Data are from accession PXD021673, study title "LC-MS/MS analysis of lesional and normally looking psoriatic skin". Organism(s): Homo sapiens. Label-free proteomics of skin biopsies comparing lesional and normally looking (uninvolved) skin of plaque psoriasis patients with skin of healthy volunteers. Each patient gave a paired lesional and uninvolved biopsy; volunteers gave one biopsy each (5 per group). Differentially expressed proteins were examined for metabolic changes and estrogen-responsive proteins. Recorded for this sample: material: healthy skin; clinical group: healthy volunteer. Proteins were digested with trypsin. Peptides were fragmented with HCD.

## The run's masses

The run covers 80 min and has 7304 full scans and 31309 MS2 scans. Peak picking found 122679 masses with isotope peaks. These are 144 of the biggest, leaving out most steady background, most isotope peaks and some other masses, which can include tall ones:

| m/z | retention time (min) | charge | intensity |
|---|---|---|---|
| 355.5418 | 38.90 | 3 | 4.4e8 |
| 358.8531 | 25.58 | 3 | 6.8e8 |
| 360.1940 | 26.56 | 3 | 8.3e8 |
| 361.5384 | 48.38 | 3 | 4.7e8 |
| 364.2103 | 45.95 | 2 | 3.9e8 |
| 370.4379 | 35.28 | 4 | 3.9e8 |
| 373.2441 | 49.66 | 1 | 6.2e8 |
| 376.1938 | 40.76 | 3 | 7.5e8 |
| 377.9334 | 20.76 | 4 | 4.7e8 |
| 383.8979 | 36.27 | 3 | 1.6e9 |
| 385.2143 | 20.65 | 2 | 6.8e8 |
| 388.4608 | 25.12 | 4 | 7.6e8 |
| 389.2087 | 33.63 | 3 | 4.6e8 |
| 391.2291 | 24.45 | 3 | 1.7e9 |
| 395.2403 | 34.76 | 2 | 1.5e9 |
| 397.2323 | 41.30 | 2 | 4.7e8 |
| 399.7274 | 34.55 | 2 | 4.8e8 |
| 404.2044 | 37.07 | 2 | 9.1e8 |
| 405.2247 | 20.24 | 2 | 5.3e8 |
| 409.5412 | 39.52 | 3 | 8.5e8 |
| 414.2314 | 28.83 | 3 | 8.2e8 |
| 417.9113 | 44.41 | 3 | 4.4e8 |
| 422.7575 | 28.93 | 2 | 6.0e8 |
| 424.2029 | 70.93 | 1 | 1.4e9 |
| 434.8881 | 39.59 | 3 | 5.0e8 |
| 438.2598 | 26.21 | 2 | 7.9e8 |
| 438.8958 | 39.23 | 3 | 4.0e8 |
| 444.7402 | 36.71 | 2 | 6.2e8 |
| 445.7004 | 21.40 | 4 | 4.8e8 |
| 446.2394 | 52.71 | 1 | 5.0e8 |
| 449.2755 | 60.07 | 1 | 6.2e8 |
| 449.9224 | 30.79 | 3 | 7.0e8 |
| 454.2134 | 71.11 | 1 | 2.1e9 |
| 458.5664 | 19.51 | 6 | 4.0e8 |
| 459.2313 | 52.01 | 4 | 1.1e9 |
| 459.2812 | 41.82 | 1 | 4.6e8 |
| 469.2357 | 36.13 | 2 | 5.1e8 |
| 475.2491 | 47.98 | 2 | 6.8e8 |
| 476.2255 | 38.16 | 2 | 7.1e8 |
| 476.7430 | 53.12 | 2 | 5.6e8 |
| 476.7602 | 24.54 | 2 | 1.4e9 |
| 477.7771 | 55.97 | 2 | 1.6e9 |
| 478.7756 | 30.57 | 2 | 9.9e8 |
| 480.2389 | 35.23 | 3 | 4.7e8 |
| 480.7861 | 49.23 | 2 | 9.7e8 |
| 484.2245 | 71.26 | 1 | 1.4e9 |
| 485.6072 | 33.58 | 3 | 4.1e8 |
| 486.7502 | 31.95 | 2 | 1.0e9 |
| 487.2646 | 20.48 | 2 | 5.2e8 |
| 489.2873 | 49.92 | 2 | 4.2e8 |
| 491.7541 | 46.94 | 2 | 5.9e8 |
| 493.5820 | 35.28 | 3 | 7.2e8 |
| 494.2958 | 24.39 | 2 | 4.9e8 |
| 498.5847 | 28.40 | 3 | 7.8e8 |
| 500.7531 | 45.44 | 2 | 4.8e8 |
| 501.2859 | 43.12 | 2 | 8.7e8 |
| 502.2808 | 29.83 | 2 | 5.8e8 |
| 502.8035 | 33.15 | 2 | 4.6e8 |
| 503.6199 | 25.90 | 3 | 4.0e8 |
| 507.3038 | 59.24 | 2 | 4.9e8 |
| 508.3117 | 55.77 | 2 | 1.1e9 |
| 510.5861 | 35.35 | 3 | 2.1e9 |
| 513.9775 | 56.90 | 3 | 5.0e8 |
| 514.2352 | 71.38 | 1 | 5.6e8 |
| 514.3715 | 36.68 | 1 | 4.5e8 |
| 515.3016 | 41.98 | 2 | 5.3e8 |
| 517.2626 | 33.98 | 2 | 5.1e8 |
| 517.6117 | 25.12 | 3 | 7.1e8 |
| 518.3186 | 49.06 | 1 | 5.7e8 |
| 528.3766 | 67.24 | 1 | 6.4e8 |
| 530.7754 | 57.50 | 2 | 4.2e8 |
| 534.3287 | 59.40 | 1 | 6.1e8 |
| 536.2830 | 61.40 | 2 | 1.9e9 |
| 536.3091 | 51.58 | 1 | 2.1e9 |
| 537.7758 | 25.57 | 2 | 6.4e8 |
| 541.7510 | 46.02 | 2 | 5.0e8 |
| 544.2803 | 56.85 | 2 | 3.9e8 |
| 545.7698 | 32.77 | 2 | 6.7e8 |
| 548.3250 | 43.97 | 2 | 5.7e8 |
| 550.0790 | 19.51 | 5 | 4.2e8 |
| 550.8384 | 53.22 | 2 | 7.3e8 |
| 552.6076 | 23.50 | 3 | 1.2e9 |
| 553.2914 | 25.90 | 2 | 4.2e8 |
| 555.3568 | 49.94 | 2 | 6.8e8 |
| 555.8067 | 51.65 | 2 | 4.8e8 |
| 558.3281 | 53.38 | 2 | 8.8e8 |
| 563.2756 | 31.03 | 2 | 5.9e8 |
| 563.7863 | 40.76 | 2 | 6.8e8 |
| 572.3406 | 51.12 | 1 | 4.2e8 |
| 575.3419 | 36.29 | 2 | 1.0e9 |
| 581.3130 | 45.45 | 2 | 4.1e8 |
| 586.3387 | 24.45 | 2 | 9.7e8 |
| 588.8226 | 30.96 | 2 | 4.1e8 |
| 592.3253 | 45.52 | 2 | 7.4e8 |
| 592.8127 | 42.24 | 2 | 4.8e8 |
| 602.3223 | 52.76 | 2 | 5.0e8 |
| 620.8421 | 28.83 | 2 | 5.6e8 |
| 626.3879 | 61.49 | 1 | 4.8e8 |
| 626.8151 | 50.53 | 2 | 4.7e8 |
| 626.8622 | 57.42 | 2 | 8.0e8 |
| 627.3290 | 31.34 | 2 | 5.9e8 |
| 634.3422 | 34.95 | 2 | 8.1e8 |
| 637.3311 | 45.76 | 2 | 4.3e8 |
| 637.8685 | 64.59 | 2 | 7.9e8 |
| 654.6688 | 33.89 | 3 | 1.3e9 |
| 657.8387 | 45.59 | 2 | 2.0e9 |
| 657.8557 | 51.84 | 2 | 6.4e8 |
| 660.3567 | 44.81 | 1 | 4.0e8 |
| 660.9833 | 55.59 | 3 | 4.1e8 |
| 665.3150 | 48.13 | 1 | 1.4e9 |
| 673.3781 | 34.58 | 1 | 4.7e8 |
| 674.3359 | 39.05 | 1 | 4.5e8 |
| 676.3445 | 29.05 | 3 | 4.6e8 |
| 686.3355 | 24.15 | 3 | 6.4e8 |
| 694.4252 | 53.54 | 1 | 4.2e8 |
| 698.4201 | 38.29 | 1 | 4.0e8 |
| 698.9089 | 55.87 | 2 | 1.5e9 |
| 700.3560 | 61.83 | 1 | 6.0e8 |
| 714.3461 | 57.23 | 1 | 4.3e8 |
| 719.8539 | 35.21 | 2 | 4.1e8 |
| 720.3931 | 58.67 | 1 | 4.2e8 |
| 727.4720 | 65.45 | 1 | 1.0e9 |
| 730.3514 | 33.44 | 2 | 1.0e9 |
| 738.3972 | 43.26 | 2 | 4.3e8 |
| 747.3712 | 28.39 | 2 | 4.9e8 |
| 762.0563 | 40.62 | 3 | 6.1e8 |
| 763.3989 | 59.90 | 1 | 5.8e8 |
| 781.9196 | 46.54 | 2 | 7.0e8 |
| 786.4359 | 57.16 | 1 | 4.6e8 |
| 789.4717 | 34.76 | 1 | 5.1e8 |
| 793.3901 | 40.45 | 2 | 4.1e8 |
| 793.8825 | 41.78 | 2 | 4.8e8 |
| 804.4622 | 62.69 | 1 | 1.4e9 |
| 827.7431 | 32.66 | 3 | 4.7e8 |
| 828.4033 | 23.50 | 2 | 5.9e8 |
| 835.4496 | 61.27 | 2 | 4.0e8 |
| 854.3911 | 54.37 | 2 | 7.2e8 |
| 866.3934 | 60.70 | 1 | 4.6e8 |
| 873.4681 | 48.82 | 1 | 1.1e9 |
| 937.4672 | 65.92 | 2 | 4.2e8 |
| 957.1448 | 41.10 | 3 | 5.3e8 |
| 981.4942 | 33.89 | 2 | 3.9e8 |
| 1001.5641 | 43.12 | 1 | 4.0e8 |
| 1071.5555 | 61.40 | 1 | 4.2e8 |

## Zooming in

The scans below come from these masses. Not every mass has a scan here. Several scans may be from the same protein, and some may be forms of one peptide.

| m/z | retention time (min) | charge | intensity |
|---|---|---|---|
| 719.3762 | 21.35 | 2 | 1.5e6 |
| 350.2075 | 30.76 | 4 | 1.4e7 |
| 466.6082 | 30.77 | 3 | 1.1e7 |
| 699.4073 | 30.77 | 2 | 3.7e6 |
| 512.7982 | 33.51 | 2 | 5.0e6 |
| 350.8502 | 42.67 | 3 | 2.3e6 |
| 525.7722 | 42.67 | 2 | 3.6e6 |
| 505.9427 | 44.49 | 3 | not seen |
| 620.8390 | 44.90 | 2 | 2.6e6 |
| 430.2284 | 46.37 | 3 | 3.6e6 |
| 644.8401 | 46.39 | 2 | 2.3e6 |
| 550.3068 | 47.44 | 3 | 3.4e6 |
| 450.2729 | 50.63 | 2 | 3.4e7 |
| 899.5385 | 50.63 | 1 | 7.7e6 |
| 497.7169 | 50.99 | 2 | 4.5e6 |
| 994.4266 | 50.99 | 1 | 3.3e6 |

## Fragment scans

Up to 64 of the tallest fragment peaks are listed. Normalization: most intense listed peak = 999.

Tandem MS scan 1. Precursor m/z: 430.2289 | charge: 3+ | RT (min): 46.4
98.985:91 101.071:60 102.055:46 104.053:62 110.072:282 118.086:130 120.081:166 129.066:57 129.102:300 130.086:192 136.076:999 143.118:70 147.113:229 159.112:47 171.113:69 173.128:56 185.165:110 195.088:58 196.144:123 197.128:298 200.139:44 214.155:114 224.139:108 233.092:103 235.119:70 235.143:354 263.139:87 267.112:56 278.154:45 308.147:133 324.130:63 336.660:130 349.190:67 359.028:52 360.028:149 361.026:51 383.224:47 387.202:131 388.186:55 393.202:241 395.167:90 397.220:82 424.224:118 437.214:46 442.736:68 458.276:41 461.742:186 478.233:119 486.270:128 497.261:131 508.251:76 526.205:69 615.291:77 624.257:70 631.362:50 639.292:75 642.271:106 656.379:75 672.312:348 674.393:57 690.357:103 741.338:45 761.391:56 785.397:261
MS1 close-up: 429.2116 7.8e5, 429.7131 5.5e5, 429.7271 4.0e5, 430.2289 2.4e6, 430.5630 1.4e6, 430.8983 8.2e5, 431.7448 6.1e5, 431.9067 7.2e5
Fragment matches:
147.113  y1 +K
278.154  y2 +M
349.190  y3 +A
478.233  y4 +E
615.291  y5 +H
308.147  y5^2
672.312  y6 +G
336.660  y6^2
785.397  y7 +L
393.202  y7^2
442.736  y8^2 +V
674.393  b6
129.102  y1-18
130.086  y1-17
224.139  b2-18
387.202  b3-18
388.186  b3-17
486.270  b4-18
656.379  b6-18
397.220  b7-18^2
461.742  b8-18^2
497.261  b9-18^2
101.071  a1
214.155  a2
424.224  prec-18^3
143.118  LG-28 internal
171.113  LG internal
195.088  GH internal
235.143  YV-28 internal
263.139  YV internal
324.130  GHE internal
395.167  GHEA internal
437.214  LGHE internal
102.055  imm. E
104.053  imm. M
110.072  imm. H
136.076  imm. Y
Peptide: QLYVLGHEAMK (99%)

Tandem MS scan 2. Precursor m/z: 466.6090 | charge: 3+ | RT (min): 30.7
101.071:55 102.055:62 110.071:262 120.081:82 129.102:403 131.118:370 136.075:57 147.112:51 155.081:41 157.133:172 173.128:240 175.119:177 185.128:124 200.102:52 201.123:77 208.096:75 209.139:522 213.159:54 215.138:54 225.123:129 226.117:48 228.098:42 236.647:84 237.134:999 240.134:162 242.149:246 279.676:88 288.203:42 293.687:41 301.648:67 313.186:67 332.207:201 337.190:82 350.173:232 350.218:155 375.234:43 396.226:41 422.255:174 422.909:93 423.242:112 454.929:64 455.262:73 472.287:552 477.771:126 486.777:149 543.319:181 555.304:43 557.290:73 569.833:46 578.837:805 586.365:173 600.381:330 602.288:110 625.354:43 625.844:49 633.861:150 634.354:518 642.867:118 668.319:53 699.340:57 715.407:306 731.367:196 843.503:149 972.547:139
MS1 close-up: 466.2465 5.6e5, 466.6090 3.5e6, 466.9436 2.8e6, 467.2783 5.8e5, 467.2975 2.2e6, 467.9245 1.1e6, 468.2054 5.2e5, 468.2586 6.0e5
Fragment matches:
175.119  y1 +R
288.203  y2 +L
375.234  y3 +S
472.287  y4 +P
236.647  y4^2
600.381  y5 +K
715.407  y6 +D
843.503  y7 +K
422.255  y7^2
972.547  y8 +E
486.777  y8^2
543.319  y9^2 +L
578.837  y10^2 +A
642.867  y11^2 +Q
242.149  b2 +LQ
313.186  b3 +A
455.262  y4-17
477.771  y8-18^2
569.833  y10-18^2
633.861  y11-18^2
634.354  y11-17^2
225.123  b2-17
157.133  AL-28 internal
173.128  SL-28 internal
185.128  AL internal
200.102  QA internal
201.123  SL internal
101.071  imm. Q
102.055  imm. E
Peptide: LQALEKDKPSLR (99%)

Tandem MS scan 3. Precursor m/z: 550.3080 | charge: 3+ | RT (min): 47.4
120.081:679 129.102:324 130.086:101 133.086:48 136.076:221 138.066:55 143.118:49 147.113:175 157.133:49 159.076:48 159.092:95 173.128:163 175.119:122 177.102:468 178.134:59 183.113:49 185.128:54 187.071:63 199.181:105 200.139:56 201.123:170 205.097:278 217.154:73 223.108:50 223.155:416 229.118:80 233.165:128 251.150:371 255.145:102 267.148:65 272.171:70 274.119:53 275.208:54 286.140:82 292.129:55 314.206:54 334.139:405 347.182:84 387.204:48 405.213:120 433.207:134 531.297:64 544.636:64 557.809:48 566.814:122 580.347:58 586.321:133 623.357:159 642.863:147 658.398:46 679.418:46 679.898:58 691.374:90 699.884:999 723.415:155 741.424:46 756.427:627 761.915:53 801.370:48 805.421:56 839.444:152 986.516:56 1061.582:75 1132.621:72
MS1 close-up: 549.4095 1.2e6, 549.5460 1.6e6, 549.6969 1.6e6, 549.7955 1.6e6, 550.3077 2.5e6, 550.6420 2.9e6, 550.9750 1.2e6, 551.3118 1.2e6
Fragment matches:
175.119  y1 +R
272.171  y2 +P
557.809  y9^2
586.321  y10^2 +G
642.863  y11^2 +L
699.884  y12^2 +N
756.427  y13^2 +L
251.150  b2 +HL
255.145  y2-17
691.374  y12-17^2
347.182  b3-18
223.155  a2
544.636  prec-17^3
Peptide: HLNLGMNRLNTLPR (99%)

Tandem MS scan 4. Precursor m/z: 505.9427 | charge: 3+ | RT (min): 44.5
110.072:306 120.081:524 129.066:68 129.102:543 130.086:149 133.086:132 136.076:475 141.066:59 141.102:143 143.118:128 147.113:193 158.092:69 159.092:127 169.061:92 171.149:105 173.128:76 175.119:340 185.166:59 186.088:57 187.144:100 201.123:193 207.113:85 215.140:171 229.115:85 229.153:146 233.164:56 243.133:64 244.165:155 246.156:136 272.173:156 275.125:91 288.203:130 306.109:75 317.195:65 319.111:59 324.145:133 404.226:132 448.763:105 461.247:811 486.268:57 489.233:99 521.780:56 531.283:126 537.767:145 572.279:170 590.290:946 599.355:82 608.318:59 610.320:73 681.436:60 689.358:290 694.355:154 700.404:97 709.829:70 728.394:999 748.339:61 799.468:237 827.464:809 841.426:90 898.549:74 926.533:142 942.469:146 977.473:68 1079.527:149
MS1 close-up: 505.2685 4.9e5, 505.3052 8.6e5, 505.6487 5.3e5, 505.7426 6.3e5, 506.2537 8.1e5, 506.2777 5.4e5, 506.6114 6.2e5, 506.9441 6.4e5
Fragment matches:
175.119  y1 +R
246.156  y2 +A
317.195  y3 +A
404.226  y4 +S
461.247  y5 +G
590.290  y6 +E
689.358  y7 +V
215.140  b2 +TI
486.268  b4 +RD
599.355  b5 +L
728.394  b6 +E
827.464  b7 +V
926.533  b8 +V
158.092  y1-17
572.279  y6-18
187.144  a2
700.404  a6
799.468  a7
243.133  LE internal
Peptide: TIRDLEVVEGSAAR (99%)

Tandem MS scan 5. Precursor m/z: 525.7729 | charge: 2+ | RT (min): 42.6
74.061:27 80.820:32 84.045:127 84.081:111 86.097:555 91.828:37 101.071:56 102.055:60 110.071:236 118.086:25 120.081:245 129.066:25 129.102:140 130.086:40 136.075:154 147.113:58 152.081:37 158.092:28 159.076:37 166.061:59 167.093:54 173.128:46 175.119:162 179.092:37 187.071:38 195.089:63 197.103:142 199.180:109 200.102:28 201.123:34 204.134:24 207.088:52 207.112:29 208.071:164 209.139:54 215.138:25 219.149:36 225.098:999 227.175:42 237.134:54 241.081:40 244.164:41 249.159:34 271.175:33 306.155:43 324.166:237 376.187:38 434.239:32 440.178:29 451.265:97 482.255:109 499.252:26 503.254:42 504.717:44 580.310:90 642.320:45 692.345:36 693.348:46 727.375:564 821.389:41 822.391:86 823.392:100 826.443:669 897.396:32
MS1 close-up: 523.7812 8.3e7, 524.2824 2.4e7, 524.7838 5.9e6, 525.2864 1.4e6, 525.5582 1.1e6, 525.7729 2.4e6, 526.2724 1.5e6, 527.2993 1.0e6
Fragment matches:
175.119  y1 +R
451.265  y3 +YI
580.310  y4 +E
727.375  y5 +F
826.443  y6 +V
482.255  y7^2 +H
225.098  b2 +SH
324.166  b3 +V
158.092  y1-17
271.175  y2-17
434.239  y3-17
207.088  b2-18
306.155  b3-18
197.103  a2
209.139  HV-28 internal
237.134  HV internal
376.187  VFE internal
440.178  FEY internal
84.045  imm. E-18
86.097  imm. L/I
102.055  imm. E
110.071  imm. H
120.081  imm. F
136.075  imm. Y
Peptide: SHVFEYIR (99%)

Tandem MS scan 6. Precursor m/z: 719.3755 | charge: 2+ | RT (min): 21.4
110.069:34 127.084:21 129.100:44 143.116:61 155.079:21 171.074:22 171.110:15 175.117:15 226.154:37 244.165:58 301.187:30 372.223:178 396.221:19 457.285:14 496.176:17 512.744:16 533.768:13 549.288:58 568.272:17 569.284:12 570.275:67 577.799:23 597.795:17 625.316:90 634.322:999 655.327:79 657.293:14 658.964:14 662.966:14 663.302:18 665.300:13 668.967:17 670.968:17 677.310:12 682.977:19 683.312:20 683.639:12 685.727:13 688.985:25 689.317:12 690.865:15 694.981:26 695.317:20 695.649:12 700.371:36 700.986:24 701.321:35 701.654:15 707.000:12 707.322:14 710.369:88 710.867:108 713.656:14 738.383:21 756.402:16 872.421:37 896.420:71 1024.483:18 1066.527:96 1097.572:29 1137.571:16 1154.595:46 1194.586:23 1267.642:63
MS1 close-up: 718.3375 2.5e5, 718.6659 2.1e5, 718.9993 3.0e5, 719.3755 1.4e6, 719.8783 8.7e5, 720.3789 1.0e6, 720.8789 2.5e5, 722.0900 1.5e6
Fragment matches:
244.165  y2 +PK
301.187  y3 +G
1097.572  y11
549.288  y11^2
1154.595  y12 +G
577.799  y12^2
1267.642  y13 +P(ox)
634.322  y13^2
690.865  y14^2 +L
171.110  b2 +GL
1137.571  b12
1194.586  b13 +G
226.154  y2-18
569.284  y12-17^2
143.116  a2
710.369  prec-18^2
710.867  prec-17^2
Peptide: GLP(ox)GLP(ox)GVP(ox)GMP(ox)GPK (30%); else GLP(ox)GLP(ox)GVPGM(ox)P(ox)GPK (5%); else GLP(ox)GLPGVP(ox)GM(ox)P(ox)GPK (5%)
Too few site-determining ions to place the modification firmly.

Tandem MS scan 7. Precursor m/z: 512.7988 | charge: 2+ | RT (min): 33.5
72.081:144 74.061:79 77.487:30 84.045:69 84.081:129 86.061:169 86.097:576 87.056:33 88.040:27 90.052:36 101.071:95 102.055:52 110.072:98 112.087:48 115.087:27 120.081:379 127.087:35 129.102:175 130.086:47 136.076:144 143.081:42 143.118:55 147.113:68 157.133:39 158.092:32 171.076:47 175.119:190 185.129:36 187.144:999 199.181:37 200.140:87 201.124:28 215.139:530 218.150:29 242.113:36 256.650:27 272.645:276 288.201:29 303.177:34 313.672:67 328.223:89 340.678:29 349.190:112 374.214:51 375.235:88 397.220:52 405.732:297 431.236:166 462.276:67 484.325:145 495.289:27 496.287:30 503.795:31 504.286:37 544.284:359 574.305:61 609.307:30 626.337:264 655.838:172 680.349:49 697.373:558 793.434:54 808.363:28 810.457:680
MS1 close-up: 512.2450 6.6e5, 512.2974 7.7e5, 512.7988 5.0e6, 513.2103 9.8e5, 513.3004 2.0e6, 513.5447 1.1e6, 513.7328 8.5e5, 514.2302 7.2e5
Fragment matches:
175.119  y1 +R
288.201  y2 +L
375.235  y3 +S
256.650  y4^2 +H
626.337  y5 +N
313.672  y5^2
697.373  y6 +A
349.190  y6^2
810.457  y7 +L
405.732  y7^2
462.276  y8^2 +L
215.139  b2 +TL
328.223  b3 +L
158.092  y1-17
609.307  y5-17
680.349  y6-17
340.678  y6-17^2
793.434  y7-17
397.220  y7-17^2
495.289  b5-18
74.061  a1
187.144  a2
503.795  prec-18^2
504.286  prec-17^2
157.133  LA-28 internal
185.129  LA internal
201.124  SL internal
86.097  imm. L/I
87.056  imm. N
110.072  imm. H
112.087  imm. R-17
Peptide: TLLANHSLR (99%)

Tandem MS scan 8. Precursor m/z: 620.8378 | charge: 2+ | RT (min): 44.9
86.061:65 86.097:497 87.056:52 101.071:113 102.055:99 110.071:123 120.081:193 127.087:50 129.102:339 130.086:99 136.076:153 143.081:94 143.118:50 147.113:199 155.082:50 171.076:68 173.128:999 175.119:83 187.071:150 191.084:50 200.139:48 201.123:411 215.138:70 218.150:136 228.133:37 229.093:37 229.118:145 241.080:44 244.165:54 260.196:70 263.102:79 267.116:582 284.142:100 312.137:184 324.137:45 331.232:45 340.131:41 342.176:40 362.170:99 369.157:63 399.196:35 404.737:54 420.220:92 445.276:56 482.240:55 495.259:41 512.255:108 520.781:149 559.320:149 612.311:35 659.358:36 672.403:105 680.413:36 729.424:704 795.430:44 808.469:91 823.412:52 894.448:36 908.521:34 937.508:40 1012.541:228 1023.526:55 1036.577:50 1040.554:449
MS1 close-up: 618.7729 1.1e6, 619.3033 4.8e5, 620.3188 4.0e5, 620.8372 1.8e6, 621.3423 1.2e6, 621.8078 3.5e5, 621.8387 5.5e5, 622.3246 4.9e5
Fragment matches: -
Peptide: not identified

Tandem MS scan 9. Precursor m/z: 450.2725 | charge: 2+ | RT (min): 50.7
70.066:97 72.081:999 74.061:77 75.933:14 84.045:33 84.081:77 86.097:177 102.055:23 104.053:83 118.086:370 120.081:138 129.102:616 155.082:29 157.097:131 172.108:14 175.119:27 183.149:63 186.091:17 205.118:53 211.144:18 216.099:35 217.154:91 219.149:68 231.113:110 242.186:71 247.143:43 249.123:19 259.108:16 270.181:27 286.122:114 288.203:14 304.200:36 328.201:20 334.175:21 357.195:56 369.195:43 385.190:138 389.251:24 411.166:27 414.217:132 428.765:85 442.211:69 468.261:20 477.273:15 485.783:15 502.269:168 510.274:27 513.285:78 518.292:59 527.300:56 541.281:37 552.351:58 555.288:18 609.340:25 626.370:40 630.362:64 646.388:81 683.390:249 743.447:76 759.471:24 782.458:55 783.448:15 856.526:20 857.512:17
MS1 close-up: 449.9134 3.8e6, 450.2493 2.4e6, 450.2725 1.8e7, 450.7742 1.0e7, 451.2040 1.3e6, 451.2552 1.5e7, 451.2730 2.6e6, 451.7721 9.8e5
Fragment matches:
118.086  y1 +V
217.154  y2 +V
357.195  b3 +KPM
683.390  b6 +PTK
782.458  b7 +V
70.066  imm. P
72.081  imm. V
74.061  imm. T
84.081  imm. K-17
104.053  imm. M
Peptide: KPMPTKVV (90%)

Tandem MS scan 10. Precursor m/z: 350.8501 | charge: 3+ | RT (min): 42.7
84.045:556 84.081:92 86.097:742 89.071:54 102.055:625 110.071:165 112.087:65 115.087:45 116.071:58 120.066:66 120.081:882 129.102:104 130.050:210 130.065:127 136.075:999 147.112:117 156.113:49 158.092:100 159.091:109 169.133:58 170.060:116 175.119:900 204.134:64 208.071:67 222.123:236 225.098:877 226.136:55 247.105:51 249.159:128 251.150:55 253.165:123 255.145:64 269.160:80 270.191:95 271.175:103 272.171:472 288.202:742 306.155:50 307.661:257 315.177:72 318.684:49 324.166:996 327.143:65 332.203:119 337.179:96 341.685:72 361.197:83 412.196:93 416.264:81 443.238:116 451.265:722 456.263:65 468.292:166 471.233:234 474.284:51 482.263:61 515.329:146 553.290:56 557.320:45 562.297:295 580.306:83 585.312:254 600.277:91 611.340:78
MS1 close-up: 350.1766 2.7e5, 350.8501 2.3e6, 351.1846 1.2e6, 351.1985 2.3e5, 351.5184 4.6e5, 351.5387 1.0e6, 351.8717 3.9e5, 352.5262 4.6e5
The same neutral mass as scan 5, at another charge and at about the same time. Recurring here: scan 5's b2, b3, y1, y3 and y4.
Fragment matches:
175.119  y1 +R
288.202  y2 +I
451.265  y3 +Y
226.136  y3^2
580.306  y4 +E
225.098  b2 +SH
324.166  b3 +V
471.233  b4 +F
600.277  b5 +E
158.092  y1-17
270.191  y2-18
271.175  y2-17
562.297  y4-18
306.155  b3-18
443.238  a4
84.045  imm. E-18
86.097  imm. L/I
102.055  imm. E
110.071  imm. H
112.087  imm. R-17
120.081  imm. F
136.075  imm. Y
Peptide: SHVFEYIR (99%)

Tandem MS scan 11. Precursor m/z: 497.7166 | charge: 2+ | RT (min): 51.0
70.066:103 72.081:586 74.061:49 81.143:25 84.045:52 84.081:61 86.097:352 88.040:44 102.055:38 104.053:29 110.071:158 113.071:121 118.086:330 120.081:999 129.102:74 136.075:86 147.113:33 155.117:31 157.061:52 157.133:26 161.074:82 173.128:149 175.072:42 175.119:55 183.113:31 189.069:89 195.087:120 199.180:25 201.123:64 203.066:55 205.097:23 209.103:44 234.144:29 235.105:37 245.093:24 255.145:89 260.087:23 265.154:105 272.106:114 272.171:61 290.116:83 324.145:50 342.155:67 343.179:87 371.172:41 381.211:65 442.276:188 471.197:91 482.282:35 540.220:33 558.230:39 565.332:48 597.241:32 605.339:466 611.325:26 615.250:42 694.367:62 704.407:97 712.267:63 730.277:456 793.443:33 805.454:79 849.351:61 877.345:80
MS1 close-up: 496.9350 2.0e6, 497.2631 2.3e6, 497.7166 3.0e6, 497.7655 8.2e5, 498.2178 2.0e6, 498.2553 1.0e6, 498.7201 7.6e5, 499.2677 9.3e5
Fragment matches:
118.086  y1 +V
265.154  y2 +F
195.087  b2 +HG
342.155  b3 +F
471.197  b4 +E
558.230  b5 +S
615.250  b6 +G
730.277  b7 +D
877.345  b8 +F
324.145  b3-18
540.220  b5-18
597.241  b6-18
712.267  b7-18
849.351  a8
205.097  GF internal
260.087  SGD internal
72.081  imm. V
84.045  imm. E-18
88.040  imm. D
102.055  imm. E
110.071  imm. H
120.081  imm. F
Peptide: HGFESGDFV (99%)

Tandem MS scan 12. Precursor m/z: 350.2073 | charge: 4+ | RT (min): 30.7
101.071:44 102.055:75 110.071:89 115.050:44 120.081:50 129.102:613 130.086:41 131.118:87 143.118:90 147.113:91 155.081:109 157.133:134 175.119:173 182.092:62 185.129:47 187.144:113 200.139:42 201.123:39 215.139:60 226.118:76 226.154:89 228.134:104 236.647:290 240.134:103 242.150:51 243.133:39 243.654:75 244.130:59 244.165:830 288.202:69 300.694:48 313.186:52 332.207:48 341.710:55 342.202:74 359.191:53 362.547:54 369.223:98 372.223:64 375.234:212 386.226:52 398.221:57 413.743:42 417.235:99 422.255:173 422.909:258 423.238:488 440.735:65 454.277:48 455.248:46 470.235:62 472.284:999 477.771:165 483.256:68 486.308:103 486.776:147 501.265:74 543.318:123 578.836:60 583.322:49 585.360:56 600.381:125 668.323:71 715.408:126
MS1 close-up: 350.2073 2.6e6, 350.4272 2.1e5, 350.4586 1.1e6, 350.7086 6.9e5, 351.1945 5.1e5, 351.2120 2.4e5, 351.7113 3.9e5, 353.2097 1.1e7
Same neutral mass as scan 2, in a different charge state and at about the same time. The peaks in common include scan 2's y4, y4^2, y5, y6, y7^2, y8^2, y9^2 and y10^2.
Fragment matches:
175.119  y1 +R
288.202  y2 +L
375.234  y3 +S
472.284  y4 +P
236.647  y4^2
600.381  y5 +K
300.694  y5^2
715.408  y6 +D
422.255  y7^2 +K
486.776  y8^2 +E
543.318  y9^2 +L
362.547  y9^3
578.836  y10^2 +A
386.226  y10^3
242.150  b2 +LQ
313.186  b3 +A
454.277  y4-18
228.134  y4-17^2
413.743  y7-17^2
477.771  y8-18^2
372.223  KDK internal
501.265  EKDK internal
101.071  imm. Q
102.055  imm. E
Peptide: LQALEKDKPSLR (99%)

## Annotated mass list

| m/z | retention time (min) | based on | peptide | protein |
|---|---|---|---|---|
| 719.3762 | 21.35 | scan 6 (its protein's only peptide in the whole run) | GLP(ox)GLP(ox)GVP(ox)GMP(ox)GPK (only a guess) | COLEC12, if the peptide is right (rests on one peptide) |
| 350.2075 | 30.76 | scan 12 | LQALEKDKPSLR | RNH1 |
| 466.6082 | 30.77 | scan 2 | LQALEKDKPSLR | RNH1 |
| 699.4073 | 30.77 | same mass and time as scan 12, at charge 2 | LQALEKDKPSLR | RNH1 |
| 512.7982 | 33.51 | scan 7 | TLLANHSLR | RNH1 |
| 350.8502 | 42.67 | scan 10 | SHVFEYIR | RSU1 |
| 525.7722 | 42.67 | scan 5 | SHVFEYIR | RSU1 |
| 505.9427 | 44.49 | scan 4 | TIRDLEVVEGSAAR | MYLK |
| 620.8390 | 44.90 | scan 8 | unlabelled | - |
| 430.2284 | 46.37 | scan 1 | QLYVLGHEAMK | UBA1 |
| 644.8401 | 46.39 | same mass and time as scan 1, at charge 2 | QLYVLGHEAMK | UBA1 |
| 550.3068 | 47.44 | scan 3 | HLNLGMNRLNTLPR | RSU1 |
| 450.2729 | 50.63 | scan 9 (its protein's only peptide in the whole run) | KPMPTKVV | MAMDC2 (rests on one peptide) |
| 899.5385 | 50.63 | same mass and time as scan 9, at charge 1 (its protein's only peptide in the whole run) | KPMPTKVV | MAMDC2 (rests on one peptide) |
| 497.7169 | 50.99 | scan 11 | HGFESGDFV | UBA1 |
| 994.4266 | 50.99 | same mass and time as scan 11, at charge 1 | HGFESGDFV | UBA1 |

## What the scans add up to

- Scans 1 and 11: 2 peptides of Ubiquitin-like modifier-activating enzyme 1 (UBA1, P22314). These scans cover residues 58-68 and 240-248 of its 1058 residues.
- Scans 2, 7 and 12: 2 peptides of Ribonuclease inhibitor (RNH1, P13489). These scans cover residues 393-401 and 447-458 of its 461 residues.
- Scans 3, 5 and 10: 2 peptides of Ras suppressor protein 1 (RSU1, Q15404). These scans cover residues 90-103 and 231-238 of its 277 residues.